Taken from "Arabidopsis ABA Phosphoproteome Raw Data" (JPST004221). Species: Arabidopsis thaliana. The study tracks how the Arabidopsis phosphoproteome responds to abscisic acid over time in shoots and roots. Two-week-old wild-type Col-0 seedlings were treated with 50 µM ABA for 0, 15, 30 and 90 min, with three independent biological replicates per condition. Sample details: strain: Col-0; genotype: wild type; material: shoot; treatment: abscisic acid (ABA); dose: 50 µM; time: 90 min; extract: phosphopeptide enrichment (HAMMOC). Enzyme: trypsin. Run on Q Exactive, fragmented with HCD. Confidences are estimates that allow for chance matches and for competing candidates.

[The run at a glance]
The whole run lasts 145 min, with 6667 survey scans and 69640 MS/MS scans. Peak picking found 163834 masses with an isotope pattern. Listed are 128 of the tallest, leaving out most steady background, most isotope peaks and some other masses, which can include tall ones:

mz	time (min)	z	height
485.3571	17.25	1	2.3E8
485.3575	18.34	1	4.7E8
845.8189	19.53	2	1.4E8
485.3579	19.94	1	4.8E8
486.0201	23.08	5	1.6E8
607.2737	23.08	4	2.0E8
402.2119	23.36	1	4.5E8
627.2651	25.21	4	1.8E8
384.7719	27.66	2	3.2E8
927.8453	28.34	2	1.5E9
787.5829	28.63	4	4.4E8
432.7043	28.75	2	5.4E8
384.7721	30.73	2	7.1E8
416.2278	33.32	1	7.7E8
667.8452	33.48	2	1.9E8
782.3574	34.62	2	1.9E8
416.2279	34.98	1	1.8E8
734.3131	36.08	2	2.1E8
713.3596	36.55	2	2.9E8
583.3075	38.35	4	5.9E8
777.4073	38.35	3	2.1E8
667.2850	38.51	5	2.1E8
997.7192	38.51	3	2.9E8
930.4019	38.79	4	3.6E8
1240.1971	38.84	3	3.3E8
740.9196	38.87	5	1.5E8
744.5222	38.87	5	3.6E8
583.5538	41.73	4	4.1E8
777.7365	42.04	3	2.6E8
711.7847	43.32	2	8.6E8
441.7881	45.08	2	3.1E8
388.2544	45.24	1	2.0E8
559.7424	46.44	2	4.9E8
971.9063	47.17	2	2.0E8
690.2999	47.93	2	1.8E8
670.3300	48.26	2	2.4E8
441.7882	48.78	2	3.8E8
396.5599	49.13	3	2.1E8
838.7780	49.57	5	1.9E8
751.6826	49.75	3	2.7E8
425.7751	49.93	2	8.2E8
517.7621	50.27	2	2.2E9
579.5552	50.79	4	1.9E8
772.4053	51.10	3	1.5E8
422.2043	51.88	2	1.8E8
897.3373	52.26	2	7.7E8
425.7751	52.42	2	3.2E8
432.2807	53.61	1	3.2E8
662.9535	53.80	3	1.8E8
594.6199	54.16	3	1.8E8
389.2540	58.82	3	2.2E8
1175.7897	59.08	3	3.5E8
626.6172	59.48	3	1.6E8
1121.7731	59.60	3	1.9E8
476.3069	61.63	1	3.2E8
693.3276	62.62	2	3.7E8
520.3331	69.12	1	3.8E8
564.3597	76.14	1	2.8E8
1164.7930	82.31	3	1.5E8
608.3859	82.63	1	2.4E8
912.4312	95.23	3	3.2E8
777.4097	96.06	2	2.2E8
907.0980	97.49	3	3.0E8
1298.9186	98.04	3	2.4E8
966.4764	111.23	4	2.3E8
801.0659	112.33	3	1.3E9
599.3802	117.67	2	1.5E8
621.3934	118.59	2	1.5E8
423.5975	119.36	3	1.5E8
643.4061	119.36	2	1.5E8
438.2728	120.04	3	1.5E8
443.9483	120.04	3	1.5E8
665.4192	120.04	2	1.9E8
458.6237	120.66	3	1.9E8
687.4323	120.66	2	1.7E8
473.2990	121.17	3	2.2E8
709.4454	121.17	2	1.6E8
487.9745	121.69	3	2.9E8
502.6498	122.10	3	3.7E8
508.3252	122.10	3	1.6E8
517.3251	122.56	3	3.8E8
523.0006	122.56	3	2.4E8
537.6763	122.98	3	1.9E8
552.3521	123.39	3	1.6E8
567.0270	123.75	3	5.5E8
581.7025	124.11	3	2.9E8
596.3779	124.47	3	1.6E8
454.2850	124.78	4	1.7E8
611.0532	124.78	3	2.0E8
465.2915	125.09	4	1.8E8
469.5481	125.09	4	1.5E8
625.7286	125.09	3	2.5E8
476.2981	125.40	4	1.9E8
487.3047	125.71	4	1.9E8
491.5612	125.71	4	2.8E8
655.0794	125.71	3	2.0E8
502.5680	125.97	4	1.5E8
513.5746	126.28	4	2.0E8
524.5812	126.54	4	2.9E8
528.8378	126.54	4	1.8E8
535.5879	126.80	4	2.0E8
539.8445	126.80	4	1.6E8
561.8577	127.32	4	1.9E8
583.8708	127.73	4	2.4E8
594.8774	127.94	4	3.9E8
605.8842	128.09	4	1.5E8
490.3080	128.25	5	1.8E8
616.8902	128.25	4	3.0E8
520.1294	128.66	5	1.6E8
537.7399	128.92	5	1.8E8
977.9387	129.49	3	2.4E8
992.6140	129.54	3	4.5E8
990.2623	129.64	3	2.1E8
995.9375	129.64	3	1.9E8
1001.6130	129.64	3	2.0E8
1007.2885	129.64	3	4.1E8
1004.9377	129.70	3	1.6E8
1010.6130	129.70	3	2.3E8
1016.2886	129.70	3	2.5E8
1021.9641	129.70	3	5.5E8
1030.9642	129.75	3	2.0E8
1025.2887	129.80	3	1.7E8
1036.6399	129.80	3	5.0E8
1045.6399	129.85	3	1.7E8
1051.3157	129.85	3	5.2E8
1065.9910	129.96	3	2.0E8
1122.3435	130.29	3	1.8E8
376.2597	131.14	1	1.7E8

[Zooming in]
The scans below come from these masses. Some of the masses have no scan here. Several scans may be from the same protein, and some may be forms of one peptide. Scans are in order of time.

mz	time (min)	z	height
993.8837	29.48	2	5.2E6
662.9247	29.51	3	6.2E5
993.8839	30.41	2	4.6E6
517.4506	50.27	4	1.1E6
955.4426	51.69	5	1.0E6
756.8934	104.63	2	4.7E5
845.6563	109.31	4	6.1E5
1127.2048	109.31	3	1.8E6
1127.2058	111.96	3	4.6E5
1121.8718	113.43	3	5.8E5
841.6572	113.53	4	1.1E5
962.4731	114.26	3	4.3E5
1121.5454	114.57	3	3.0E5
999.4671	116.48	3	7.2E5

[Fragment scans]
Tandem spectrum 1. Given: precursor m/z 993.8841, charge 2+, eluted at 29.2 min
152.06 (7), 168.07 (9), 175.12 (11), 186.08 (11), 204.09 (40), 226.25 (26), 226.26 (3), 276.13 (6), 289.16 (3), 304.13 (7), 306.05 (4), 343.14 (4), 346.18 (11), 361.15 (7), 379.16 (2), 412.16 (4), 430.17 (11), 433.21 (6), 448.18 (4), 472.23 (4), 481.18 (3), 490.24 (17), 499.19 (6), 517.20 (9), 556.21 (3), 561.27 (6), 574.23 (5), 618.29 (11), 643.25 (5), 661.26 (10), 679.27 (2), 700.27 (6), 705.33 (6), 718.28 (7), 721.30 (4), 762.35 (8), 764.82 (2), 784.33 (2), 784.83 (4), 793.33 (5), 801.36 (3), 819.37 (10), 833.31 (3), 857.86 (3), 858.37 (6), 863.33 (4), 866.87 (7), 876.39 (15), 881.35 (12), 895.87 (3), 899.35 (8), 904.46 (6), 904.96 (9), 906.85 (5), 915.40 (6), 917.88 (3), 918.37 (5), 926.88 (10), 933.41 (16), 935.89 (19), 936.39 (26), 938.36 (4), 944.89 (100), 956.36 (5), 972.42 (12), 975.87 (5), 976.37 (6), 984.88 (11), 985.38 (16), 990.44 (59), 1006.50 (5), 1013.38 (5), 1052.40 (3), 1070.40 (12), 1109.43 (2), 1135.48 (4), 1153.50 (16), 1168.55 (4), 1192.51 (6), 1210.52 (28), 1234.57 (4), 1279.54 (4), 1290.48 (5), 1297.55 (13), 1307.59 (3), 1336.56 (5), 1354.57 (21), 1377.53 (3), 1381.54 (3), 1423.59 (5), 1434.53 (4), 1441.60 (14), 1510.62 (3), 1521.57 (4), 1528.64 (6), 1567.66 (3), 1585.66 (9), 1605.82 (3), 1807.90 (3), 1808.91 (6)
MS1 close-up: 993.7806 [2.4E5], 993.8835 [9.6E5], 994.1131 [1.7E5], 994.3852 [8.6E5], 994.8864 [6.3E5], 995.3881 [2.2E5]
Proposed peptide: SS[Phospho]FGSSGSGYGGGGGSGAGSGNR
Confidence: 65%
Close rivals: SSFGS[Phospho]SGSGYGGGGGSGAGSGNR (20%); S[Phospho]SFGSSGSGYGGGGGSGAGSGNR (10%)
The doubt is over which residue is modified.
Protein: RNA-binding protein CP29B, chloroplastic (CP29B, Q9ZUU4)
Annotated peaks, taking the likeliest candidate: 175.12 = y1, 289.16 = y2, 304.13 = b3-H3PO4, 346.18 = y3, 361.15 = b4-H3PO4, 379.16 = FGSS internal, 433.21 = y4, 448.18 = b5-H3PO4, 472.23 = y5-H2O, 490.24 = y5, 561.27 = y6, 618.29 = y7, 679.27 = b8-H3PO4, 705.33 = y8, 721.30 = y18²⁺, 762.35 = y9, 764.82 = y19²⁺, 784.33 = y20-H2O²⁺, 784.83 = y20-H2O²⁺ M+1, 793.33 = y20²⁺, 801.36 = y10-H2O, 819.37 = y10, 857.86 = y21-H2O²⁺, 858.37 = y21-H2O²⁺ M+1, 866.87 = y21²⁺, 876.39 = y11, 899.35 = b10-H3PO4, 915.40 = y12-H2O, 933.41 = y12, 944.89 = parent-H3PO4²⁺, 972.42 = y13-H2O, 984.88 = parent-H2O²⁺, 985.38 = parent-NH3²⁺, 990.44 = y13, 1135.48 = y14-H2O, 1153.50 = y14, 1192.51 = y15-H2O, 1210.52 = y15, 1279.54 = y16-H2O, 1297.55 = y16, 1336.56 = y17-H2O, 1354.57 = y17, 1423.59 = y18-H2O, 1441.60 = y18, 1510.62 = y19-H2O, 1528.64 = y19, 1567.66 = y20-H2O, 1585.66 = y20

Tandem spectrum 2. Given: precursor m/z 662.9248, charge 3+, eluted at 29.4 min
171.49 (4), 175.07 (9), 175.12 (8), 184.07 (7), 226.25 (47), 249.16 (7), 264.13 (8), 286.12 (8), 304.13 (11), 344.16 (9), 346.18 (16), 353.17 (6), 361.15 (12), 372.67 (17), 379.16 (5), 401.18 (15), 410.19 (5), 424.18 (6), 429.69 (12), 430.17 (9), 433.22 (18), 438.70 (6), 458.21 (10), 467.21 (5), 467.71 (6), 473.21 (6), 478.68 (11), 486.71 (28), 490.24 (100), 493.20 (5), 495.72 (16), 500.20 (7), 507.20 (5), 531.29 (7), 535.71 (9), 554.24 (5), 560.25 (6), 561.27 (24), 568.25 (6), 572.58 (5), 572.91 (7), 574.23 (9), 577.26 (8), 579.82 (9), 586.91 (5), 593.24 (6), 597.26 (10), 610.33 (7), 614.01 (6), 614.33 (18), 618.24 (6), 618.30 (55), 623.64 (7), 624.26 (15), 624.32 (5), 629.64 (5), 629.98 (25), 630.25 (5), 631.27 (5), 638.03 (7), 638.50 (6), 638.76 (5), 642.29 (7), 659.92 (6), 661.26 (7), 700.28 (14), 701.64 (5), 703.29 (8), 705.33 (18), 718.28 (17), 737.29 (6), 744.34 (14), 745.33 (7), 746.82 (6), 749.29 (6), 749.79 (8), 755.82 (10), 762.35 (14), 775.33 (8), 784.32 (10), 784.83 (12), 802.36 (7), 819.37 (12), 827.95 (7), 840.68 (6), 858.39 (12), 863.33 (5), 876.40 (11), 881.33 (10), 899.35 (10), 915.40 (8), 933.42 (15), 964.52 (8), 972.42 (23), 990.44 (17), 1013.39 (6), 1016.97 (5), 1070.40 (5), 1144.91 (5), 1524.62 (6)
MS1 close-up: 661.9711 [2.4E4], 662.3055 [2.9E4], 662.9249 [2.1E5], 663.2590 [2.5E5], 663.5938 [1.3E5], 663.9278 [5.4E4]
Proposed peptide: SSFGSS[Phospho]GSGYGGGGGSGAGSGNR
Confidence: 40%
Close rivals: SSFGSSGS[Phospho]GYGGGGGSGAGSGNR (30%); SSFGS[Phospho]SGSGYGGGGGSGAGSGNR (30%)
The doubt is over which residue is modified.
Protein: RNA-binding protein CP29B, chloroplastic (CP29B, Q9ZUU4)
Annotated peaks, taking the likeliest candidate: 175.07 = b2, 175.12 = y1, 304.13 = b3-H2O, 344.16 = y8-H2O²⁺, 346.18 = y3, 353.17 = y8²⁺, 361.15 = b4-H2O, 372.67 = y9-H2O²⁺, 379.16 = b4, 401.18 = y10-H2O²⁺, 410.19 = y10²⁺, 429.69 = y11-H2O²⁺, 433.22 = y4, 438.70 = y11²⁺, 458.21 = y12-H2O²⁺, 467.21 = y12²⁺, 473.21 = y5-NH3, 486.71 = y13-H2O²⁺, 490.24 = y5, 495.72 = y13²⁺, 561.27 = y6, 568.25 = y14-H2O²⁺, 577.26 = y14²⁺, 618.30 = y7, 705.33 = y8, 744.34 = y9-H2O, 745.33 = y9-NH3, 755.82 = y19-H3PO4²⁺, 762.35 = y9, 784.32 = y20-H3PO4²⁺, 784.83 = y20-H3PO4²⁺ M+1, 819.37 = y10, 858.39 = y11-H2O, 876.40 = y11, 899.35 = b10-H3PO4, 915.40 = y12-H2O, 933.42 = y12, 972.42 = y13-H2O, 990.44 = y13, 1013.39 = b12-H3PO4

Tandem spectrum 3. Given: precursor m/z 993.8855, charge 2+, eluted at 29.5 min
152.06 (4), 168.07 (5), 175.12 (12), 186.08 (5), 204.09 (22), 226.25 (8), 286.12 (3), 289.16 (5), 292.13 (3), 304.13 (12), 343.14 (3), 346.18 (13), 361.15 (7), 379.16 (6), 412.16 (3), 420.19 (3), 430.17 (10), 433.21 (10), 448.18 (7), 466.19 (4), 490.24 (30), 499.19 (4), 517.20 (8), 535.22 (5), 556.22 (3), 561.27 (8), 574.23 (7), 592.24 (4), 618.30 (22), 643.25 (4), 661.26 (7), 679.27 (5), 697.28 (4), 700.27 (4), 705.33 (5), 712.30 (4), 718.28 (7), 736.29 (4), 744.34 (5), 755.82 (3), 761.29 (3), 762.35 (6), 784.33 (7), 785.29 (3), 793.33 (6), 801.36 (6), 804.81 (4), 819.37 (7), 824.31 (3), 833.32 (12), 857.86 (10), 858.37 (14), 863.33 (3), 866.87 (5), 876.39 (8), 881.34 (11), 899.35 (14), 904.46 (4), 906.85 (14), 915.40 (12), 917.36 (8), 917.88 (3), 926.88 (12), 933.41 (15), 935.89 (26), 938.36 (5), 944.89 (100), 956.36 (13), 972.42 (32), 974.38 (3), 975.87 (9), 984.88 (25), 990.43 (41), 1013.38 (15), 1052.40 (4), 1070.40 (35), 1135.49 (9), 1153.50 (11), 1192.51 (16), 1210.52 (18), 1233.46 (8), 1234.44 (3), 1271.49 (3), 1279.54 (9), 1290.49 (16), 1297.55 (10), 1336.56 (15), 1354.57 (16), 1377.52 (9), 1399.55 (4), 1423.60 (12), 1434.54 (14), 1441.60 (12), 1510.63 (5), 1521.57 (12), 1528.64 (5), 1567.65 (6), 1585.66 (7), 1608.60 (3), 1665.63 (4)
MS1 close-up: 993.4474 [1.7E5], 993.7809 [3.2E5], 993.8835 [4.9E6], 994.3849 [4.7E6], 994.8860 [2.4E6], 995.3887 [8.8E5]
Proposed peptide: SSFGSSGSGYGGGGGS[Phospho]GAGSGNR
Confidence: 99%
Protein: RNA-binding protein CP29B, chloroplastic (CP29B, Q9ZUU4)
Annotated peaks: 175.12 = y1, 289.16 = y2, 292.13 = SFG internal, 304.13 = b3-H2O, 346.18 = y3, 361.15 = b4-H2O, 379.16 = b4, 433.21 = y4, 448.18 = b5-H2O, 466.19 = b5, 490.24 = y5, 535.22 = b6-H2O, 561.27 = y6, 592.24 = b7-H2O, 618.30 = y7, 679.27 = b8-H2O, 697.28 = b8, 712.30 = y18-H3PO4²⁺, 736.29 = b9-H2O, 744.34 = y9-H3PO4, 755.82 = y19-H3PO4²⁺, 761.29 = y18²⁺, 784.33 = y20-H3PO4²⁺, 785.29 = y8, 801.36 = y10-H3PO4, 804.81 = y19²⁺, 824.31 = y9-H2O, 833.32 = y20²⁺, 857.86 = y21-H3PO4²⁺, 906.85 = y21²⁺, 915.40 = y12-H3PO4, 917.36 = b10, 944.89 = parent-H3PO4²⁺, 956.36 = y11, 972.42 = y13-H3PO4, 974.38 = b11, 984.88 = parent-H2O²⁺, 1013.38 = y12, 1052.40 = y13-H2O, 1070.40 = y13, 1135.49 = y14-H3PO4, 1192.51 = y15-H3PO4, 1233.46 = y14, 1271.49 = b16-H3PO4, 1279.54 = y16-H3PO4, 1290.49 = y15, 1336.56 = y17-H3PO4, 1377.52 = y16, 1399.55 = b18-H3PO4, 1423.60 = y18-H3PO4, 1434.54 = y17, 1510.63 = y19-H3PO4, 1521.57 = y18, 1567.65 = y20-H3PO4, 1608.60 = y19, 1665.63 = y20

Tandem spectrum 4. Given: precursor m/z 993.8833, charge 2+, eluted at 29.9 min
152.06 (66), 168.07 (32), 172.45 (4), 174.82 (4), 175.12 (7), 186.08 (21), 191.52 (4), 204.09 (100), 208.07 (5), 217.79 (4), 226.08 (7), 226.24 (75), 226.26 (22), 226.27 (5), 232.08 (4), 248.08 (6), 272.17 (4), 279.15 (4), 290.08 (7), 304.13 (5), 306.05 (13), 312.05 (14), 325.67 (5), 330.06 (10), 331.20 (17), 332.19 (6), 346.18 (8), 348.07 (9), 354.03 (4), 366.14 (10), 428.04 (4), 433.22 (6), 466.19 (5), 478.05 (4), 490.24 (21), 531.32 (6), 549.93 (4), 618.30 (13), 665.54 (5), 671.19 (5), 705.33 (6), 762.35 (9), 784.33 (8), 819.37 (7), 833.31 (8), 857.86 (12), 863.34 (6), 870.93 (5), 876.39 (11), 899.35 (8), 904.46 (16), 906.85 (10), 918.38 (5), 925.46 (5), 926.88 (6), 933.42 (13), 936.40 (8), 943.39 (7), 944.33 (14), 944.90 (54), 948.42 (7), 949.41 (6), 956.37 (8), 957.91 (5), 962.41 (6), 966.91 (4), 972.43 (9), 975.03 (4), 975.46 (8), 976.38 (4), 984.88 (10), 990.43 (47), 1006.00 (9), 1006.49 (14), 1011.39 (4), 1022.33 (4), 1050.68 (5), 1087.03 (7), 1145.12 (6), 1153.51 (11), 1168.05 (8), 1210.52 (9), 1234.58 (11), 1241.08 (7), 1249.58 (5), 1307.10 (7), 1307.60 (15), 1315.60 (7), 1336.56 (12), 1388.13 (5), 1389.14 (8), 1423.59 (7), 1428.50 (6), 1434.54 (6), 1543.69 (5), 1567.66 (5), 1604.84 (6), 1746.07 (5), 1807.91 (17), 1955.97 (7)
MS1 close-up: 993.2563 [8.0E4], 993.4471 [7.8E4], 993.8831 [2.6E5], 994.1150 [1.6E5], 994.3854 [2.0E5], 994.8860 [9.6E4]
Same precursor as scan 3 and at about the same time. A modification may sit on another residue here, which would move the fragments between the two sites. The peaks in common include that scan's y1, y3, y4, y5, y7, y17, y20²⁺ and y21²⁺.
Proposed peptide: SSFGSSGS[Phospho]GYGGGGGSGAGSGNR
Confidence: 95%
Protein: RNA-binding protein CP29B, chloroplastic (CP29B, Q9ZUU4)
Annotated peaks: 175.12 = y1, 304.13 = b3-H2O, 346.18 = y3, 433.22 = y4, 466.19 = b5, 490.24 = y5, 618.30 = y7, 705.33 = y8, 762.35 = y9, 784.33 = y20-H3PO4²⁺, 819.37 = y10, 833.31 = y20²⁺, 857.86 = y21-H3PO4²⁺, 876.39 = y11, 899.35 = b10-H3PO4, 906.85 = y21²⁺, 933.42 = y12, 944.90 = parent-H3PO4²⁺, 956.37 = b11-H3PO4, 972.43 = y13-H2O, 984.88 = parent-H2O²⁺, 990.43 = y13, 1153.51 = y14, 1210.52 = y15, 1336.56 = y17-H3PO4, 1423.59 = y18-H3PO4, 1434.54 = y17, 1567.66 = y20-H3PO4

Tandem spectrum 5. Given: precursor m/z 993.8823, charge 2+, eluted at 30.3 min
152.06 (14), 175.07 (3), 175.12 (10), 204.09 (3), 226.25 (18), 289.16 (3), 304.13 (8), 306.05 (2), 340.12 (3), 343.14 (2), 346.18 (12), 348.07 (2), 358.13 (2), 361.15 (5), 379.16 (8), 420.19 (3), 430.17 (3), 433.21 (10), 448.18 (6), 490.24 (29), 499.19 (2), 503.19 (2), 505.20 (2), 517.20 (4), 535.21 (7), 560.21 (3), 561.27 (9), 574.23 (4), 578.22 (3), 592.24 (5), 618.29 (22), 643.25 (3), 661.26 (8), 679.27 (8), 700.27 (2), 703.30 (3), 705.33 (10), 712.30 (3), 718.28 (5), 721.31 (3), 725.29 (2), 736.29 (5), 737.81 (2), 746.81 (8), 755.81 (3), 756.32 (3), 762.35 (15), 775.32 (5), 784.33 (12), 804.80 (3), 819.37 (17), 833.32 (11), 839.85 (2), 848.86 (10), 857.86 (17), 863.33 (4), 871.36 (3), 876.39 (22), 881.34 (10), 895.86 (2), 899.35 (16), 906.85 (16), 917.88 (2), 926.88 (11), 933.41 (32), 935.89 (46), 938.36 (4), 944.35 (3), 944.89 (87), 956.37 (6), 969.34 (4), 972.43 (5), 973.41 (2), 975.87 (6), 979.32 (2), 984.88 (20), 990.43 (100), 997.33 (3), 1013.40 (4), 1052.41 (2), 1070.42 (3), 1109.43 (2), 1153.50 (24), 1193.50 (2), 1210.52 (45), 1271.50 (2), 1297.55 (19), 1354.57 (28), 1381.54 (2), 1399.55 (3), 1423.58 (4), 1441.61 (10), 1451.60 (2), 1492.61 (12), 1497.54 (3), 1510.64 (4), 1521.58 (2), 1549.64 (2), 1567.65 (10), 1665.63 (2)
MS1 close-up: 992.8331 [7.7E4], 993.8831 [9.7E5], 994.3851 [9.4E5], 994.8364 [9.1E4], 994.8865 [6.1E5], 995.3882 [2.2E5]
Same precursor as scan 4 and at about the same time. A modification may sit on another residue here, which would move the fragments between the two sites. Recurring here: scan 4's y10, y11, y12, y13, y14, y15, y20²⁺ and y21²⁺.
Proposed peptide: SSFGS[Phospho]SGSGYGGGGGSGAGSGNR
Confidence: 75%
Close rivals: SSFGSS[Phospho]GSGYGGGGGSGAGSGNR (25%)
The doubt is over which residue is modified.
Protein: RNA-binding protein CP29B, chloroplastic (CP29B, Q9ZUU4)
Annotated peaks, taking the likeliest candidate: 175.07 = b2, 175.12 = y1, 289.16 = y2, 304.13 = b3-H2O, 346.18 = y3, 361.15 = b4-H2O, 379.16 = b4, 433.21 = y4, 448.18 = b5-H3PO4, 490.24 = y5, 535.21 = b6-H3PO4, 561.27 = y6, 592.24 = b7-H3PO4, 618.29 = y7, 679.27 = b8-H3PO4, 705.33 = y8, 712.30 = y18-H2O²⁺, 721.31 = y18²⁺, 736.29 = b9-H3PO4, 755.81 = y19-H3PO4²⁺, 756.32 = y19-H3PO4²⁺ M+1, 762.35 = y9, 784.33 = y20-H3PO4²⁺, 804.80 = y19²⁺, 819.37 = y10, 833.32 = y20²⁺, 857.86 = y21-H3PO4²⁺, 876.39 = y11, 899.35 = b10-H3PO4, 906.85 = y21²⁺, 933.41 = y12, 944.89 = parent-H3PO4²⁺, 956.37 = b11-H3PO4, 969.34 = a10, 972.43 = y13-H2O, 973.41 = y13-NH3, 979.32 = b10-H2O, 984.88 = parent-H2O²⁺, 990.43 = y13, 997.33 = b10, 1013.40 = b12-H3PO4, 1070.42 = b13-H3PO4, 1153.50 = y14, 1193.50 = y15-NH3, 1210.52 = y15, 1271.50 = b16-H3PO4, 1297.55 = y16, 1354.57 = y17, 1399.55 = b18-H3PO4, 1423.58 = y18-H2O, 1441.61 = y18, 1497.54 = b18, 1510.64 = y19-H3PO4, 1567.65 = y20-H3PO4, 1665.63 = y20

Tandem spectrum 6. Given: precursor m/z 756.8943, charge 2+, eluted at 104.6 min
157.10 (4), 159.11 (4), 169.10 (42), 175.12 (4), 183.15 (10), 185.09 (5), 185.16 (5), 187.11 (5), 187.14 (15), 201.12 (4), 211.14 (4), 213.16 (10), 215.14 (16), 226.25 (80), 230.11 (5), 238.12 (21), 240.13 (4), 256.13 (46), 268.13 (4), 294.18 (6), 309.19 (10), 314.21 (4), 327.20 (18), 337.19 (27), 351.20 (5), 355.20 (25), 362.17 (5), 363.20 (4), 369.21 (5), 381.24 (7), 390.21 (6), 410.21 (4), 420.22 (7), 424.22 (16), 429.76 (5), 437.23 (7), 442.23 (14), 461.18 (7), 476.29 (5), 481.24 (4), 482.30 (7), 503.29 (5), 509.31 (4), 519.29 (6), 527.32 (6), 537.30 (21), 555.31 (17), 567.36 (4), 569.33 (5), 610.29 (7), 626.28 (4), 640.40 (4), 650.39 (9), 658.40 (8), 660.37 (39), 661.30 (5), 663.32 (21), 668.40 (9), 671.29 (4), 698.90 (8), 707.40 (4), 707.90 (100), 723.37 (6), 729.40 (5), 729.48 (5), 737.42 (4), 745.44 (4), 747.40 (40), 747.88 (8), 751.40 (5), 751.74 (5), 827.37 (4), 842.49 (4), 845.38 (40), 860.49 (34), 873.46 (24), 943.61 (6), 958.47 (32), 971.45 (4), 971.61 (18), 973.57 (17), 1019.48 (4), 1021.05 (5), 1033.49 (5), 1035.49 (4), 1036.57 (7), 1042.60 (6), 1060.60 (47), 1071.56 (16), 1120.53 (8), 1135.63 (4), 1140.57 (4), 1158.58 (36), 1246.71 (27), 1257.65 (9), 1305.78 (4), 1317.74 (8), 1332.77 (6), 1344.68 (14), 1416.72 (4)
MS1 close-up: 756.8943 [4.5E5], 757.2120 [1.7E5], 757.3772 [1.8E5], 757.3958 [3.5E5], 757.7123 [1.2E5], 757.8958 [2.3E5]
Proposed peptide: PASVSLLSPSLS[Phospho]FK
Confidence: 95%
Protein: RNA-binding protein CP29B, chloroplastic (CP29B, Q9ZUU4)
Annotated peaks: 157.10 = SP-CO internal, 159.11 = SV-CO internal, 169.10 = b2, 185.09 = SP internal, 187.11 = SV internal, 201.12 = SL internal, 238.12 = b3-H2O, 256.13 = b3, 294.18 = y2, 314.21 = SLL internal, 327.20 = a4, 337.19 = b4-H2O, 355.20 = b4, 363.20 = y3-H3PO4, 424.22 = b5-H2O, 442.23 = b5, 461.18 = y3, 476.29 = y4-H3PO4, 527.32 = a6, 537.30 = b6-H2O, 555.31 = b6, 640.40 = a7, 650.39 = b7-H2O, 660.37 = y6-H3PO4, 668.40 = b7, 707.90 = parent-H3PO4²⁺, 737.42 = b8-H2O, 747.40 = y7-H3PO4, 747.88 = parent-H2O²⁺, 827.37 = y7-H2O, 845.38 = y7, 860.49 = y8-H3PO4, 958.47 = y8, 973.57 = y9-H3PO4, 1060.60 = y10-H3PO4, 1071.56 = y9, 1140.57 = y10-H2O, 1158.58 = y10, 1246.71 = y12-H3PO4, 1257.65 = y11, 1317.74 = y13-H3PO4, 1344.68 = y12

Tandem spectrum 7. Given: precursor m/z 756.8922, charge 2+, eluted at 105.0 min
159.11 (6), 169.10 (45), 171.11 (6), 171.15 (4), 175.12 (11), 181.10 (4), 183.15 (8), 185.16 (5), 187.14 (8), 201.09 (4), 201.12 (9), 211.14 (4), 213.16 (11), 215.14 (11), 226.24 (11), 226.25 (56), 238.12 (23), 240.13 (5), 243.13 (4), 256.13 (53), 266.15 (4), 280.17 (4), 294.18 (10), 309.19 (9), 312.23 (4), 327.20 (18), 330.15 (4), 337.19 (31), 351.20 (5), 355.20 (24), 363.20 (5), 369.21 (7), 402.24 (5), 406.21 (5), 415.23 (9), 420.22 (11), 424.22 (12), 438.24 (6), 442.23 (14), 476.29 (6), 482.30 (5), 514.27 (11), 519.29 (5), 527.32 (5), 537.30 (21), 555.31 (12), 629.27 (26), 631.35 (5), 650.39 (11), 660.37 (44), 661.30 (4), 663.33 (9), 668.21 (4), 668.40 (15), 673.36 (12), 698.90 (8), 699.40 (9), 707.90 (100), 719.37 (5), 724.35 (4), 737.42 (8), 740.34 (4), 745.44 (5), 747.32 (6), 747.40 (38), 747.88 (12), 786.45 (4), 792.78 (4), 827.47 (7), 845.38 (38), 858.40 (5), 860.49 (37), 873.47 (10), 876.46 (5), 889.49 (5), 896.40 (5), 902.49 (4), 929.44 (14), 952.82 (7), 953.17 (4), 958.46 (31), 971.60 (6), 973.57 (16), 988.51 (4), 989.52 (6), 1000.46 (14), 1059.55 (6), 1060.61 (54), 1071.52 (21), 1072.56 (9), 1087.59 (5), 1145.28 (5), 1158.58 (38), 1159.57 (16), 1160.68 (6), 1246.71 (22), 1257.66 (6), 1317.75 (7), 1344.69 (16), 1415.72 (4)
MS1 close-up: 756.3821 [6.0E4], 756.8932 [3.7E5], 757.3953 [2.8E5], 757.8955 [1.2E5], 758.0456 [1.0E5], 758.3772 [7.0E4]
The same precursor as scan 6 and at about the same time. Recurring here: that scan's b6, b7, y2, y7, y8, y10, y11 and y12.
Proposed peptide: PASVSLLSPSLS[Phospho]FK
Confidence: 90%
Close rivals: PASVSLLSPS[Phospho]LSFK (5%)
The doubt is over which residue is modified.
Protein: RNA-binding protein CP29B, chloroplastic (CP29B, Q9ZUU4)
Annotated peaks, taking the likeliest candidate: 169.10 = b2, 201.12 = SL internal, 238.12 = b3-H2O, 256.13 = b3, 294.18 = y2, 327.20 = a4, 337.19 = b4-H2O, 355.20 = b4, 363.20 = y3-H3PO4, 424.22 = b5-H2O, 442.23 = b5, 476.29 = y4-H3PO4, 527.32 = a6, 537.30 = b6-H2O, 555.31 = b6, 650.39 = b7-H2O, 660.37 = y6-H3PO4, 661.30 = y5, 668.40 = b7, 707.90 = parent-H3PO4²⁺, 737.42 = b8-H2O, 740.34 = y6-H2O, 747.40 = y7-H3PO4, 747.88 = parent-H2O²⁺, 845.38 = y7, 860.49 = y8-H3PO4, 958.46 = y8, 973.57 = y9-H3PO4, 1060.61 = y10-H3PO4, 1158.58 = y10, 1246.71 = y12-H3PO4, 1257.66 = y11, 1317.75 = y13-H3PO4, 1344.69 = y12, 1415.72 = y13

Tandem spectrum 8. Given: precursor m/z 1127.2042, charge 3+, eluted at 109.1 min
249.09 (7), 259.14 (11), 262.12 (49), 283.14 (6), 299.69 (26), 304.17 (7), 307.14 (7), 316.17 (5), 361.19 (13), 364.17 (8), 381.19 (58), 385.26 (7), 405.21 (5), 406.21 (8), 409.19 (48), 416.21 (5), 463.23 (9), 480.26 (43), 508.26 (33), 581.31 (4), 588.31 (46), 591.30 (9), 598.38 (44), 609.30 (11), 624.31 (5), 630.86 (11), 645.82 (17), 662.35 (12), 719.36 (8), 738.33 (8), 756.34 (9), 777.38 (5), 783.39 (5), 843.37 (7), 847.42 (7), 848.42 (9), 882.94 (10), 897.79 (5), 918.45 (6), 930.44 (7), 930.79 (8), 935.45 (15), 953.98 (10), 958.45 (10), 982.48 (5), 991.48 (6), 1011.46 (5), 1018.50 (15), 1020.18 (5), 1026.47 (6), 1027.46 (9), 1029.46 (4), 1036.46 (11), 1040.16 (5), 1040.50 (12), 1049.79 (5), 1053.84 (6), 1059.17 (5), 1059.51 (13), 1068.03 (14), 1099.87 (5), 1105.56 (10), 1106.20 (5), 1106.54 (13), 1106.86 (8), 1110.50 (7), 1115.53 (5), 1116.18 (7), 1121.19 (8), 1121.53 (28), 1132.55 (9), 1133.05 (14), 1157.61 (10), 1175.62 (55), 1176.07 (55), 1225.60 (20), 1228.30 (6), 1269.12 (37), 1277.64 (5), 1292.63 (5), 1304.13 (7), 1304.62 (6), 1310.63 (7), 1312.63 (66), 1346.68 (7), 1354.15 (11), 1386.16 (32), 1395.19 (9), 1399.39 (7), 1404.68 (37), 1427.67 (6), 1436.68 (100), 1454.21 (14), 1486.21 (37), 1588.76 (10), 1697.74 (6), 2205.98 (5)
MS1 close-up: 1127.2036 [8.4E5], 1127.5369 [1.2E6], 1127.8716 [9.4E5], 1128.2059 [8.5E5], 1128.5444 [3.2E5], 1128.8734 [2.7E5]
Proposed peptide: GFGFVTM[Oxidation]SSVSEVEAAAQQFN[Deamidated]GYELDGRPLR
Confidence: 99%
Protein: RNA-binding protein CP29B, chloroplastic (CP29B, Q9ZUU4)
Annotated peaks: 249.09 = TM[Oxidation] internal, 262.12 = b3, 299.69 = y5²⁺, 304.17 = GFV internal, 381.19 = a4, 385.26 = y3, 405.21 = GFVT internal, 409.19 = b4, 480.26 = a5, 508.26 = b5, 581.31 = a6, 588.31 = y10²⁺, 591.30 = b6-H2O, 598.38 = y5, 609.30 = b6, 645.82 = y11²⁺, 719.36 = y12²⁺, 738.33 = b7-H2O, 756.34 = b7, 783.39 = y13²⁺, 843.37 = b8, 847.42 = y14²⁺, 882.94 = y15²⁺, 918.45 = y16²⁺, 953.98 = y17²⁺, 1011.46 = b10-H2O, 1018.50 = y18²⁺, 1029.46 = b10, 1040.16 = y28³⁺, 1040.50 = y28³⁺ M+1, 1059.17 = y29³⁺, 1059.51 = y29³⁺ M+1, 1068.03 = y19²⁺, 1121.19 = parent-H2O³⁺, 1121.53 = parent-NH3³⁺, 1132.55 = y20²⁺, 1133.05 = y20²⁺ M+1, 1157.61 = y10-H2O, 1175.62 = y10, 1176.07 = y21²⁺, 1225.60 = y22²⁺, 1269.12 = y23²⁺, 1304.13 = y24-NH3²⁺, 1312.63 = y24²⁺, 1354.15 = y25-CH4SO²⁺, 1386.16 = y25²⁺, 1404.68 = y26-CH4SO²⁺, 1427.67 = y26-H2O²⁺, 1436.68 = y26²⁺, 1454.21 = y27-CH4SO²⁺, 1486.21 = y27²⁺

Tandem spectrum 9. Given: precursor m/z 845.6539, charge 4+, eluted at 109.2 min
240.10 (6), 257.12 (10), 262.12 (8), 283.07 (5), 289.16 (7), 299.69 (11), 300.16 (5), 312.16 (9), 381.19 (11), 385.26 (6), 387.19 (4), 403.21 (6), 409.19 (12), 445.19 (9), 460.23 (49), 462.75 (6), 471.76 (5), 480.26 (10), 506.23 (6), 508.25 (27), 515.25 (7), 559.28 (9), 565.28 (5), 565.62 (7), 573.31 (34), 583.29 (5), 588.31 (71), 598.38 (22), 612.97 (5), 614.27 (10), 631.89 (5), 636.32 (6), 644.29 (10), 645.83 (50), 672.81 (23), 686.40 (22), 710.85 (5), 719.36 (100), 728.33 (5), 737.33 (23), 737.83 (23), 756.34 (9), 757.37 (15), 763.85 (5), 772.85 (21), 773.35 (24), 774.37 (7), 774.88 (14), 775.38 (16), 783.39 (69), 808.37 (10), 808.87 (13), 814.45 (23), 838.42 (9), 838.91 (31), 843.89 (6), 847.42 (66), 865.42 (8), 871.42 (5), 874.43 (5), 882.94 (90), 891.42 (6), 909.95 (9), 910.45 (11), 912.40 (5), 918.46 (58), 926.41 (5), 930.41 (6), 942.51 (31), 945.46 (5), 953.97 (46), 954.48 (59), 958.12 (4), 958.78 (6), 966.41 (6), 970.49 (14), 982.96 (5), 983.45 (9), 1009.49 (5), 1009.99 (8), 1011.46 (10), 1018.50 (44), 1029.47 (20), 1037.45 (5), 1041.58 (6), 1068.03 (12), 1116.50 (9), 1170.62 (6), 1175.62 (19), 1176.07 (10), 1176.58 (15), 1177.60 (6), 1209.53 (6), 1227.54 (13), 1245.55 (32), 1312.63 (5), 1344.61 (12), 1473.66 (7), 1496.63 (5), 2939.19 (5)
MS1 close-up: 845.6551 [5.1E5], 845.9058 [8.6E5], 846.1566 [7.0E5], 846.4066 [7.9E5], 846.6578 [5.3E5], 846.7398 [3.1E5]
Same neutral mass as scan 8, in a different charge state and at about the same time. The peaks in common include scan 8's y14²⁺, y15²⁺, y16²⁺, y17²⁺, y18²⁺, y19²⁺, y21²⁺ and y24²⁺.
Proposed peptide: GFGFVTM[Oxidation]SSVSEVEAAAQQFN[Deamidated]GYELDGRPLR
Confidence: 99%
Protein: RNA-binding protein CP29B, chloroplastic (CP29B, Q9ZUU4)
Annotated peaks: 257.12 = QQ internal, 262.12 = b3, 299.69 = y5²⁺, 300.16 = VEA internal, 381.19 = a4, 385.26 = y3, 409.19 = b4, 445.19 = SEVE internal, 480.26 = a5, 508.25 = b5, 565.28 = y14³⁺, 565.62 = y14³⁺ M+1, 588.31 = y10²⁺, 598.38 = y5, 636.32 = y17³⁺, 645.83 = y11²⁺, 719.36 = y12²⁺, 756.34 = b7, 774.88 = y13-NH3²⁺, 775.38 = y13-NH3²⁺ M+1, 783.39 = y13²⁺, 838.42 = y14-H2O²⁺, 838.91 = y14-NH3²⁺, 847.42 = y14²⁺, 874.43 = y15-NH3²⁺, 882.94 = y15²⁺, 909.95 = y16-NH3²⁺, 910.45 = y16-NH3²⁺ M+1, 912.40 = b9-H2O, 918.46 = y16²⁺, 930.41 = b9, 945.46 = y17-NH3²⁺, 953.97 = y17²⁺, 954.48 = y17²⁺ M+1, 958.12 = y26³⁺, 1009.49 = y18-H2O²⁺, 1009.99 = y18-NH3²⁺, 1011.46 = b10-H2O, 1018.50 = y18²⁺, 1029.47 = b10, 1068.03 = y19²⁺, 1116.50 = b11, 1175.62 = y10, 1176.07 = y21²⁺, 1227.54 = b12-H2O, 1245.55 = b12, 1312.63 = y24²⁺, 1344.61 = b13, 1473.66 = b14

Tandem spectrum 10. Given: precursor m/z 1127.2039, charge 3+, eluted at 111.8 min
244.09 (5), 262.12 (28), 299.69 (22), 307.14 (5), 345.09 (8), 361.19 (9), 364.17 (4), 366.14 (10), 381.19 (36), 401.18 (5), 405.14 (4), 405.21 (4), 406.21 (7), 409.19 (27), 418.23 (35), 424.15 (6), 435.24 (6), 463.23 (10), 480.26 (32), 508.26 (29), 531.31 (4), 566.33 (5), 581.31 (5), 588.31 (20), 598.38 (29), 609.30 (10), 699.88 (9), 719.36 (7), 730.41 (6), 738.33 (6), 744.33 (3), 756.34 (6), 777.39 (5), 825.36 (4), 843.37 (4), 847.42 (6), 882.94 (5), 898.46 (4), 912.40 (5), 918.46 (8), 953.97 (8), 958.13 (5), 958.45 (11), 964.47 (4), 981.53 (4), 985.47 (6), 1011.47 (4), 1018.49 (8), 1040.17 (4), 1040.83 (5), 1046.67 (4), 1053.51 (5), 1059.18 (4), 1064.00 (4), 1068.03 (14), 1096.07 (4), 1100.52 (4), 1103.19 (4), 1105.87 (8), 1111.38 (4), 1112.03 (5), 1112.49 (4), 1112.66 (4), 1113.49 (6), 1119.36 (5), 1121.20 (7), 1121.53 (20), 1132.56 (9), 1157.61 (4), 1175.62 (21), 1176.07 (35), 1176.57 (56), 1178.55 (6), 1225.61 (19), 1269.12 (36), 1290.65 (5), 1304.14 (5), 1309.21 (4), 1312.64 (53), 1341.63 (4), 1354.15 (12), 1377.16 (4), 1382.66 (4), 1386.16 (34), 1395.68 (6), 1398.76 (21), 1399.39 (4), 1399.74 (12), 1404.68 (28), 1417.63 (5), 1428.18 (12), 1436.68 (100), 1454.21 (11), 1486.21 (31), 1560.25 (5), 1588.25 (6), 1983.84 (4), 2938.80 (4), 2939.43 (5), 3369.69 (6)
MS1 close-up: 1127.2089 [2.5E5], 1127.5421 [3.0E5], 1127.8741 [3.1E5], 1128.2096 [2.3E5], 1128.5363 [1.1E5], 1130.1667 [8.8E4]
Same precursor as scan 8, but 3 min later. Shared peaks include scan 8's y20²⁺, y21²⁺, y22²⁺, y23²⁺, y24²⁺, y25²⁺, y26²⁺ and y27²⁺.
Proposed peptide: GFGFVTM[Oxidation]SSVSEVEAAAQQFN[Deamidated]GYELDGRPLR
Confidence: 99%
Protein: RNA-binding protein CP29B, chloroplastic (CP29B, Q9ZUU4)
Annotated peaks: 262.12 = b3, 299.69 = y5²⁺, 381.19 = a4, 405.21 = GFVT internal, 409.19 = b4, 480.26 = a5, 508.26 = b5, 581.31 = a6, 588.31 = y10²⁺, 598.38 = y5, 609.30 = b6, 719.36 = y12²⁺, 738.33 = b7-H2O, 756.34 = b7, 825.36 = b8-H2O, 843.37 = b8, 847.42 = y14²⁺, 882.94 = y15²⁺, 912.40 = b9-H2O, 918.46 = y16²⁺, 953.97 = y17²⁺, 1011.47 = b10-H2O, 1018.49 = y18²⁺, 1068.03 = y19²⁺, 1105.87 = parent-CH4SO³⁺, 1121.20 = parent-H2O³⁺, 1121.53 = parent-NH3³⁺, 1132.56 = y20²⁺, 1157.61 = y10-H2O, 1175.62 = y10, 1176.07 = y21²⁺, 1176.57 = y21²⁺ M+1, 1225.61 = y22²⁺, 1269.12 = y23²⁺, 1290.65 = y11, 1312.64 = y24²⁺, 1354.15 = y25-CH4SO²⁺, 1377.16 = y25-H2O²⁺, 1386.16 = y25²⁺, 1404.68 = y26-CH4SO²⁺, 1428.18 = y26-NH3²⁺, 1436.68 = y26²⁺, 1454.21 = y27-CH4SO²⁺, 1486.21 = y27²⁺, 1588.25 = y29²⁺

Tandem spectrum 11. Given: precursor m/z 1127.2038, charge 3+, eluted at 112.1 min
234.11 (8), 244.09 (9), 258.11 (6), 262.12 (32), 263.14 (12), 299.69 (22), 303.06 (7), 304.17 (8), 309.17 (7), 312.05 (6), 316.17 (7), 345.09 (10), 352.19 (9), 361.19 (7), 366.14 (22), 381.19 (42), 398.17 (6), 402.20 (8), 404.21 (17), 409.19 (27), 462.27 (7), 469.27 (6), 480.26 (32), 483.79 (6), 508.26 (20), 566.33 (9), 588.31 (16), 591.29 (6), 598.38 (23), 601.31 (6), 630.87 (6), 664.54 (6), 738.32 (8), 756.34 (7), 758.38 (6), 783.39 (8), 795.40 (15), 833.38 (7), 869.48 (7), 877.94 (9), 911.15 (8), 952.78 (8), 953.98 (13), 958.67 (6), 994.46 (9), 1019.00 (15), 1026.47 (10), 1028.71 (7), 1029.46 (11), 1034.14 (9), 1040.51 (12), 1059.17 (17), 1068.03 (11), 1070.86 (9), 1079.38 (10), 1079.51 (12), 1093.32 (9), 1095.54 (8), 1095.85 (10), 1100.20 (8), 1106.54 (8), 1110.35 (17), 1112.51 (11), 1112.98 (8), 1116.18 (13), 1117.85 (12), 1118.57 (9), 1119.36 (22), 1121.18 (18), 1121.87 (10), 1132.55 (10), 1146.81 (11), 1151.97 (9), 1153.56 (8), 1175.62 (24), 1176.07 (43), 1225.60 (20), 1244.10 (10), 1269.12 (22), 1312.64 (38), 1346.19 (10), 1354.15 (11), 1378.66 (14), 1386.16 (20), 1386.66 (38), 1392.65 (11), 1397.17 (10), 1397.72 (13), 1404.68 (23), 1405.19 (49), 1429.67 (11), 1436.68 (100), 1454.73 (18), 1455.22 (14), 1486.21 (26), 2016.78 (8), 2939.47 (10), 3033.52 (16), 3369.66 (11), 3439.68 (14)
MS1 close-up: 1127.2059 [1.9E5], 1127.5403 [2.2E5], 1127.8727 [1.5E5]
The same precursor as scan 10 and at about the same time. Recurring here: that scan's y20²⁺, y21²⁺, y22²⁺, y23²⁺, y24²⁺, y25²⁺, y26²⁺ and y27²⁺.
Proposed peptide: GFGFVTM[Oxidation]SSVSEVEAAAQQFN[Deamidated]GYELDGRPLR
Confidence: 90%
Protein: RNA-binding protein CP29B, chloroplastic (CP29B, Q9ZUU4)
Annotated peaks: 262.12 = b3, 299.69 = y5²⁺, 304.17 = GFV internal, 381.19 = a4, 409.19 = b4, 480.26 = a5, 508.26 = b5, 588.31 = y10²⁺, 591.29 = b6-H2O, 598.38 = y5, 738.32 = b7-H2O, 756.34 = b7, 783.39 = y13²⁺, 953.98 = y17²⁺, 1059.17 = y29³⁺, 1068.03 = y19²⁺, 1132.55 = y20²⁺, 1175.62 = y10, 1176.07 = y21²⁺, 1225.60 = y22²⁺, 1269.12 = y23²⁺, 1312.64 = y24²⁺, 1354.15 = y25-CH4SO²⁺, 1386.16 = y25²⁺, 1386.66 = y25²⁺ M+1, 1404.68 = y26-CH4SO²⁺, 1405.19 = y26-CH4SO²⁺ M+1, 1436.68 = y26²⁺, 1486.21 = y27²⁺

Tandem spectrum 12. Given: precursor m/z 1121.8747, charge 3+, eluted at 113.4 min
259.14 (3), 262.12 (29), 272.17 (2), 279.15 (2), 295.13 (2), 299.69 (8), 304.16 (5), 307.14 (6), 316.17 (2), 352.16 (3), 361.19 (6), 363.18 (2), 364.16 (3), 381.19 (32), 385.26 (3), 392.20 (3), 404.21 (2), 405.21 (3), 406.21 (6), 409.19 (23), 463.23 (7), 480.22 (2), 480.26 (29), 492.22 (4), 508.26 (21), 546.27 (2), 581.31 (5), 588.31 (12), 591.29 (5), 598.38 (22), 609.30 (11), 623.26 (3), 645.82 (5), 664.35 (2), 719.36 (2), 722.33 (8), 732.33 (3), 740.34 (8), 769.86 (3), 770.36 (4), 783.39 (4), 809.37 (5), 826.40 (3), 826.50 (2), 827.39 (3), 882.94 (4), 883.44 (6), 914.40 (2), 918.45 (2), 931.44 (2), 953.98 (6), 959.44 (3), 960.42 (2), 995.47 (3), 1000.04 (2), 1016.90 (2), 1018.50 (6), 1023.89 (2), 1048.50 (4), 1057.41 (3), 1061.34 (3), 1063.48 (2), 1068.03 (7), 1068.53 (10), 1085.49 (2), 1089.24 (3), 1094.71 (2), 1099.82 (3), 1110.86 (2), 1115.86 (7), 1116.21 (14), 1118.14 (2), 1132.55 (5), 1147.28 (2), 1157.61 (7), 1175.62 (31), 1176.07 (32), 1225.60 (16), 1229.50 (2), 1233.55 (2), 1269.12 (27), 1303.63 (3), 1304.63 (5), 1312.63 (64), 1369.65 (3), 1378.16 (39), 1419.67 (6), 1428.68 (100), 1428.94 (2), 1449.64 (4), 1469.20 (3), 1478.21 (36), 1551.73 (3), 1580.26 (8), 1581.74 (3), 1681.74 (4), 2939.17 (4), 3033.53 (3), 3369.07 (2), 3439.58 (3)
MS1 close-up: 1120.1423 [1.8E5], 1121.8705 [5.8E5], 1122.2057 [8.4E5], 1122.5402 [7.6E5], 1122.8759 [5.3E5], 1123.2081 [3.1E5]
Against scan 9, this peptide measures about 15.98 Da lighter. The peaks in common include that scan's y13²⁺, y15²⁺, y16²⁺, y17²⁺, y18²⁺, y19²⁺, y21²⁺ and y24²⁺. Shifted by that mass: scan 9's b7 to 740.34, b9 to 914.40.
Proposed peptide: GFGFVTMSSVSEVEAAAQQFN[Deamidated]GYELDGRPLR
Confidence: 99%
Protein: RNA-binding protein CP29B, chloroplastic (CP29B, Q9ZUU4)
Annotated peaks: 262.12 = b3, 299.69 = y5²⁺, 304.16 = GFV internal, 352.16 = FGF internal, 381.19 = a4, 385.26 = y3, 405.21 = GFVT internal, 409.19 = b4, 480.26 = a5, 508.26 = b5, 581.31 = a6, 588.31 = y10²⁺, 591.29 = b6-H2O, 598.38 = y5, 609.30 = b6, 645.82 = y11²⁺, 719.36 = y12²⁺, 722.33 = b7-H2O, 740.34 = b7, 783.39 = y13²⁺, 809.37 = b8-H2O, 826.50 = y7, 882.94 = y15²⁺, 883.44 = y15²⁺ M+1, 914.40 = b9, 918.45 = y16²⁺, 953.98 = y17²⁺, 995.47 = b10-H2O, 1018.50 = y18²⁺, 1068.03 = y19²⁺, 1068.53 = y19²⁺ M+1, 1132.55 = y20²⁺, 1157.61 = y10-H2O, 1175.62 = y10, 1176.07 = y21²⁺, 1225.60 = y22²⁺, 1269.12 = y23²⁺, 1303.63 = y24-H2O²⁺, 1312.63 = y24²⁺, 1378.16 = y25²⁺, 1419.67 = y26-H2O²⁺, 1428.68 = y26²⁺, 1469.20 = y27-H2O²⁺, 1478.21 = y27²⁺, 1580.26 = y29²⁺, 1581.74 = b16-H2O

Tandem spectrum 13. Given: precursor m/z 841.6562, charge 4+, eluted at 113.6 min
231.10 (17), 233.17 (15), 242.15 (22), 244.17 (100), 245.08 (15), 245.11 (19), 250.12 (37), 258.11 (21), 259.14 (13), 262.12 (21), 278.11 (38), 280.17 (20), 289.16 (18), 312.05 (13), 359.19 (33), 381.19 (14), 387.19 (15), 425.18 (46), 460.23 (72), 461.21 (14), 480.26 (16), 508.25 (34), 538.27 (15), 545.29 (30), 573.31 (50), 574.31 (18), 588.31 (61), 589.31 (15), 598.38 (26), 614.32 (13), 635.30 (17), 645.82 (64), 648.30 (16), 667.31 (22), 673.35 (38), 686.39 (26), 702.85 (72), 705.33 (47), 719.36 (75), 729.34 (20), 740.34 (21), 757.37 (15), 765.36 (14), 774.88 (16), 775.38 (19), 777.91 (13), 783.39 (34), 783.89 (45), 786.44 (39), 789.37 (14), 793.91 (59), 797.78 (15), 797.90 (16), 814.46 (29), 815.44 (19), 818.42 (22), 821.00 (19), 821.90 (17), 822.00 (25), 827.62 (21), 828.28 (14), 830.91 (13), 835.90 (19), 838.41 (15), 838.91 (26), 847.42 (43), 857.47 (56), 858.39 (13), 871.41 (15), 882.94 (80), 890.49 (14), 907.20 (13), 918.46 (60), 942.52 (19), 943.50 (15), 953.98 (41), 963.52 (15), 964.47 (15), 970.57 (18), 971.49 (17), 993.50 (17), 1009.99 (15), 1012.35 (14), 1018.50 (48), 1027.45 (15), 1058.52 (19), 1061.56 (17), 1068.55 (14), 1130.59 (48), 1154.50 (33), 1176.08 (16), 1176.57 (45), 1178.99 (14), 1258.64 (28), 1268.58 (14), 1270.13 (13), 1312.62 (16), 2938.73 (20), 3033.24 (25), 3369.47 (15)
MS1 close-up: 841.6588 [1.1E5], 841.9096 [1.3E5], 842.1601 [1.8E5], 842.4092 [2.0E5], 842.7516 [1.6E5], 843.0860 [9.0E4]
The same neutral mass as scan 12, at another charge and at about the same time. Shared peaks include that scan's y12²⁺, y13²⁺, y15²⁺, y16²⁺, y17²⁺, y18²⁺, y21²⁺ and y24²⁺.
Proposed peptide: GFGFVTMSSVSEVEAAAQQFN[Deamidated]GYELDGRPLR
Confidence: 90%
Protein: RNA-binding protein CP29B, chloroplastic (CP29B, Q9ZUU4)
Annotated peaks: 262.12 = b3, 480.26 = a5, 508.25 = b5, 588.31 = y10²⁺, 598.38 = y5, 645.82 = y11²⁺, 719.36 = y12²⁺, 740.34 = b7, 774.88 = y13-NH3²⁺, 775.38 = y13-NH3²⁺ M+1, 783.39 = y13²⁺, 783.89 = y13²⁺ M+1, 838.41 = y14-H2O²⁺, 838.91 = y14-NH3²⁺, 847.42 = y14²⁺, 882.94 = y15²⁺, 918.46 = y16²⁺, 953.98 = y17²⁺, 1009.99 = y18-NH3²⁺, 1018.50 = y18²⁺, 1176.08 = y21²⁺, 1312.62 = y24²⁺

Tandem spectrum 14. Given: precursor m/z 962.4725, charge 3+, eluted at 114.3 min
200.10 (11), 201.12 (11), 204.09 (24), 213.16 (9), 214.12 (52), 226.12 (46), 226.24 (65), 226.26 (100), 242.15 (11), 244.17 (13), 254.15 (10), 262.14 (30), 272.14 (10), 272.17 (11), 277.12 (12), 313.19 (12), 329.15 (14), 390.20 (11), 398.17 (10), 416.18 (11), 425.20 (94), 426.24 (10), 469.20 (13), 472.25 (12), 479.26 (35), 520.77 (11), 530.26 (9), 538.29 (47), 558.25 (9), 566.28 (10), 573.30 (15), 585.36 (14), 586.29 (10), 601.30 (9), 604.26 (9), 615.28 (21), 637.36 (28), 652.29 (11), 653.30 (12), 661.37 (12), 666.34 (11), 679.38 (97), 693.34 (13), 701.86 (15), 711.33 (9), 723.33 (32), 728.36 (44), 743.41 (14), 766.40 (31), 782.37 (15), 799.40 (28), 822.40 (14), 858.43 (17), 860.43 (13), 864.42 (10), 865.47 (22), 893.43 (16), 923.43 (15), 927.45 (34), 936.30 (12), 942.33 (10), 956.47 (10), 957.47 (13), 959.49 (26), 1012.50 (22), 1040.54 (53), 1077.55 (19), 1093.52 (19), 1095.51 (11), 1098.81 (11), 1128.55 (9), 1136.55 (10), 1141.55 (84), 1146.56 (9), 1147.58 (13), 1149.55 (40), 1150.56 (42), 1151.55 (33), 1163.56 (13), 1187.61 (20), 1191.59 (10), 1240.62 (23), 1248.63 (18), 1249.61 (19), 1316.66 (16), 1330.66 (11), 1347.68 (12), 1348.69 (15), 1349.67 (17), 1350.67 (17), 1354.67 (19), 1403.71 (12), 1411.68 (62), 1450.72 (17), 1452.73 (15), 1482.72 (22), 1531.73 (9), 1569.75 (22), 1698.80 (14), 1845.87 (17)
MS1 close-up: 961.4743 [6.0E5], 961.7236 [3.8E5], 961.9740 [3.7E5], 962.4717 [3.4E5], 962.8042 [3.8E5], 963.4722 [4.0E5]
Proposed peptide: NVDSAQLAQLFESAGNVEM[Oxidation]VEVIYDK
Confidence: 99%
Protein: RNA-binding protein CP29B, chloroplastic (CP29B, Q9ZUU4) (or a close relative)
Annotated peaks: 200.10 = AQ internal, 213.16 = VI internal, 214.12 = b2, 242.15 = QL internal, 262.14 = y2, 277.12 = FE internal, 313.19 = AQL internal, 329.15 = b3, 390.20 = LFE internal, 398.17 = b4-H2O, 416.18 = b4, 425.20 = y3, 469.20 = b5-H2O, 538.29 = y4, 615.28 = b6, 637.36 = y5, 711.33 = b7-NH3, 728.36 = b7, 766.40 = y6, 782.37 = b8-NH3, 799.40 = b8, 865.47 = y7, 923.43 = y16²⁺, 927.45 = b9, 956.47 = parent-H2O³⁺, 1012.50 = y8, 1040.54 = b10, 1077.55 = y9-CH4SO, 1141.55 = y9, 1187.61 = b11, 1191.59 = y21-NH3²⁺, 1240.62 = y10, 1316.66 = b12, 1347.68 = y12-CH4SO, 1348.69 = y12-CH4SO M+1, 1354.67 = y11, 1411.68 = y12, 1482.72 = y13, 1531.73 = b15, 1569.75 = y14, 1698.80 = y15, 1845.87 = y16

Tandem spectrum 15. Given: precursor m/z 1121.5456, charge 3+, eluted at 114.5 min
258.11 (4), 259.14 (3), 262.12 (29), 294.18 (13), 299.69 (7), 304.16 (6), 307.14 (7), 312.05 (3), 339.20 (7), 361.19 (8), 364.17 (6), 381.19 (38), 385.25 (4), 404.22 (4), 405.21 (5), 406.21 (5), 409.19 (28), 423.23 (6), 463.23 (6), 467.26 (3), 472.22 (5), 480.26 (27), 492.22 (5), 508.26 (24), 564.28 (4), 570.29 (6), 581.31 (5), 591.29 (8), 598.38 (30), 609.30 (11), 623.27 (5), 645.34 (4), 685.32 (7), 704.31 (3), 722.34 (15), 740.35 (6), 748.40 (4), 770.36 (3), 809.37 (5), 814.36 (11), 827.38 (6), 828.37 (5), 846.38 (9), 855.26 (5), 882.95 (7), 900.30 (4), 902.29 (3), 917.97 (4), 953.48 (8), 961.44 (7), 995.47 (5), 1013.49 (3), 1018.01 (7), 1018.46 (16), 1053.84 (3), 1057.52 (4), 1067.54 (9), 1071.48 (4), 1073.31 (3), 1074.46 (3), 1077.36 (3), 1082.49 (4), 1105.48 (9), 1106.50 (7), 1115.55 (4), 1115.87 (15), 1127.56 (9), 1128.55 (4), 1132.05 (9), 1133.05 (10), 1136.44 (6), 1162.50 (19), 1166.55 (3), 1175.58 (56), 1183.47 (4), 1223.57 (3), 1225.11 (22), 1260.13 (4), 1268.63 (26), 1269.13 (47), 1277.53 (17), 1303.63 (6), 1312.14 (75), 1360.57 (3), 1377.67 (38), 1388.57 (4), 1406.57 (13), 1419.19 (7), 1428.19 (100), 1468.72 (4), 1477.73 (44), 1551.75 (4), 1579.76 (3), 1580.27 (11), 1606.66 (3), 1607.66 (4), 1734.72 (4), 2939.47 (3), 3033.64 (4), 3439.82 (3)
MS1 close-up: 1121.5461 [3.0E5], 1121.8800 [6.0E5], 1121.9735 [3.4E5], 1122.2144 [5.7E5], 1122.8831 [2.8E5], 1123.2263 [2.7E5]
Against scan 13, the neutral mass is about 0.98 Da lighter. Recurring here: scan 13's b3, b5, b7 and y5. Shifted by that mass, divided by the ion's charge: that scan's y11²⁺ to 645.34, y16²⁺ to 917.97, y17²⁺ to 953.48, y18²⁺ to 1018.01, y21²⁺ to 1175.58.
Proposed peptide: GFGFVTMSSVSEVEAAAQQFNGYELDGRPLR
Confidence: 99%
Protein: RNA-binding protein CP29B, chloroplastic (CP29B, Q9ZUU4)
Annotated peaks: 262.12 = b3, 299.69 = y5²⁺, 304.16 = GFV internal, 381.19 = a4, 385.25 = y3, 405.21 = GFVT internal, 409.19 = b4, 480.26 = a5, 508.26 = b5, 581.31 = a6, 591.29 = b6-H2O, 598.38 = y5, 609.30 = b6, 645.34 = y11²⁺, 722.34 = b7-H2O, 740.35 = b7, 809.37 = b8-H2O, 827.38 = b8, 917.97 = y16²⁺, 953.48 = y17²⁺, 995.47 = b10-H2O, 1013.49 = b10, 1018.01 = y18²⁺, 1067.54 = y19²⁺, 1082.49 = b11-H2O, 1115.55 = parent-H2O³⁺, 1115.87 = parent-NH3³⁺, 1132.05 = y20²⁺, 1175.58 = y21²⁺, 1225.11 = y22²⁺, 1260.13 = y23-NH3²⁺, 1268.63 = y23²⁺, 1269.13 = y23²⁺ M+1, 1303.63 = y24-NH3²⁺, 1312.14 = y24²⁺, 1377.67 = y25²⁺, 1419.19 = y26-H2O²⁺, 1428.19 = y26²⁺, 1468.72 = y27-H2O²⁺, 1477.73 = y27²⁺, 1579.76 = y29²⁺, 1580.27 = y29²⁺ M+1

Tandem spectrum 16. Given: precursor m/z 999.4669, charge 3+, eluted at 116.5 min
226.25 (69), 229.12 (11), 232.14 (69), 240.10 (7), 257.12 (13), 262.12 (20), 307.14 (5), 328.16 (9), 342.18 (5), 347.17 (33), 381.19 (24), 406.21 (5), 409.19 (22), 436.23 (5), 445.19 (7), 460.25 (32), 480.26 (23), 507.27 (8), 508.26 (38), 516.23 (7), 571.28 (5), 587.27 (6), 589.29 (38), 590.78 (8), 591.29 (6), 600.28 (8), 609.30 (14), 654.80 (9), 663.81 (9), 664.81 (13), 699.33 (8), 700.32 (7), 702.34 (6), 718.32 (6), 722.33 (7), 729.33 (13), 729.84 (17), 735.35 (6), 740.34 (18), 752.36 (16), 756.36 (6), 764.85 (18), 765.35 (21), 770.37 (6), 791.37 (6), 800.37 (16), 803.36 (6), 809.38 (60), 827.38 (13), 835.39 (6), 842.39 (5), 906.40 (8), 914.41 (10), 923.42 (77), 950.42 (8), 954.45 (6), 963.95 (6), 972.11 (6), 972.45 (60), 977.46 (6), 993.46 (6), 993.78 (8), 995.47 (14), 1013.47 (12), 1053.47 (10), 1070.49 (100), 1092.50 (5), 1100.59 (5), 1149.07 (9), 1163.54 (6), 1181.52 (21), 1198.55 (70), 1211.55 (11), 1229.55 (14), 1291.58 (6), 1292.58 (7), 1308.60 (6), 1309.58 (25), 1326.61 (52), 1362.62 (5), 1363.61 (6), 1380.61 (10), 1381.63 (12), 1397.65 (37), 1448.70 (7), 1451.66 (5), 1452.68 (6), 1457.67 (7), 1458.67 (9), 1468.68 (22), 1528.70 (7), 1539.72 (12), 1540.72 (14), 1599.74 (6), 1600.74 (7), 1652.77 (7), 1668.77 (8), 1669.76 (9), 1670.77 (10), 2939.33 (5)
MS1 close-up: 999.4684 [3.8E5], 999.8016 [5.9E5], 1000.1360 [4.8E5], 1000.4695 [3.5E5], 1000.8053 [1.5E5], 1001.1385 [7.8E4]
Compared with scan 15, the neutral mass is about 366.24 Da lighter. Shared peaks include that scan's b3, b4, b5, b6, b7, b8 and b10. Shifted by that mass, divided by the ion's charge: that scan's y5 to 232.14 (y2 here), y17²⁺ to 770.37 (y14²⁺ here).
Proposed peptide: GFGFVTMSSVSEVEAAAQQFNGYELDGR
Confidence: 99%
Protein: RNA-binding protein CP29B, chloroplastic (CP29B, Q9ZUU4)
Annotated peaks: 229.12 = EV internal, 232.14 = y2, 257.12 = QQ internal, 262.12 = b3, 328.16 = AQQ internal, 342.18 = AAAQ internal, 347.17 = y3, 381.19 = a4, 409.19 = b4, 445.19 = SEVE internal, 460.25 = y4, 480.26 = a5, 508.26 = b5, 571.28 = y5-H2O, 589.29 = y5, 590.78 = y10-H2O²⁺, 591.29 = b6-H2O, 609.30 = b6, 654.80 = y11-H2O²⁺, 663.81 = y11²⁺, 699.33 = y12²⁺, 722.33 = b7-H2O, 740.34 = b7, 752.36 = y6, 770.37 = y14²⁺, 791.37 = y7-H2O, 809.38 = y7, 827.38 = b8, 906.40 = y8-NH3, 914.41 = b9, 923.42 = y8, 993.46 = parent-H2O³⁺, 993.78 = parent-NH3³⁺, 995.47 = b10-H2O, 1013.47 = b10, 1053.47 = y9-NH3, 1070.49 = y9, 1181.52 = y10-NH3, 1198.55 = y10, 1211.55 = b12-H2O, 1229.55 = b12, 1308.60 = y11-H2O, 1309.58 = y11-NH3, 1326.61 = y11, 1380.61 = y12-NH3, 1397.65 = y12, 1451.66 = y13-NH3, 1457.67 = b14, 1458.67 = b14 M+1, 1468.68 = y13, 1528.70 = b15, 1539.72 = y14, 1540.72 = y14 M+1, 1599.74 = b16, 1600.74 = b16 M+1, 1652.77 = b17-H2O, 1668.77 = y15, 1669.76 = y15 M+1, 1670.77 = b17, 2939.33 = y27

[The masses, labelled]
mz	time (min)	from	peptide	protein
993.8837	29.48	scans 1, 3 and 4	SSFGSSGSGYGGGGGS[Phospho]GAGSGNR	CP29B
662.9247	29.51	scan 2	SSFGSS[Phospho]GSGYGGGGGSGAGSGNR (site uncertain)	CP29B
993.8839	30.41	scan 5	SSFGS[Phospho]SGSGYGGGGGSGAGSGNR (site uncertain)	CP29B
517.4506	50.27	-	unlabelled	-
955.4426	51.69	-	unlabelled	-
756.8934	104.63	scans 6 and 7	PASVSLLSPSLS[Phospho]FK	CP29B
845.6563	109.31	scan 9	GFGFVTM[Oxidation]SSVSEVEAAAQQFN[Deamidated]GYELDGRPLR	CP29B
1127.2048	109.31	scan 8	GFGFVTM[Oxidation]SSVSEVEAAAQQFN[Deamidated]GYELDGRPLR	CP29B
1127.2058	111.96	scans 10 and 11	GFGFVTM[Oxidation]SSVSEVEAAAQQFN[Deamidated]GYELDGRPLR	CP29B
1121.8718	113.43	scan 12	GFGFVTMSSVSEVEAAAQQFN[Deamidated]GYELDGRPLR	CP29B
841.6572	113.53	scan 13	GFGFVTMSSVSEVEAAAQQFN[Deamidated]GYELDGRPLR	CP29B
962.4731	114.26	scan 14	NVDSAQLAQLFESAGNVEM[Oxidation]VEVIYDK	CP29B (or a close relative)
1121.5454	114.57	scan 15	GFGFVTMSSVSEVEAAAQQFNGYELDGRPLR	CP29B
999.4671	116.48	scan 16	GFGFVTMSSVSEVEAAAQQFNGYELDGR	CP29B

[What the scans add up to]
- Scans 1, 2, 3, 4, 5, 6, 7, 8, 9, 10, 11, 12, 13, 14, 15 and 16: 5 peptides of RNA-binding protein CP29B, chloroplastic (CP29B, Q9ZUU4). These scans cover residues 25-38, 101-126, 133-163 and 183-205 of its 289 residues. 1 of the peptides could also come from a close relative.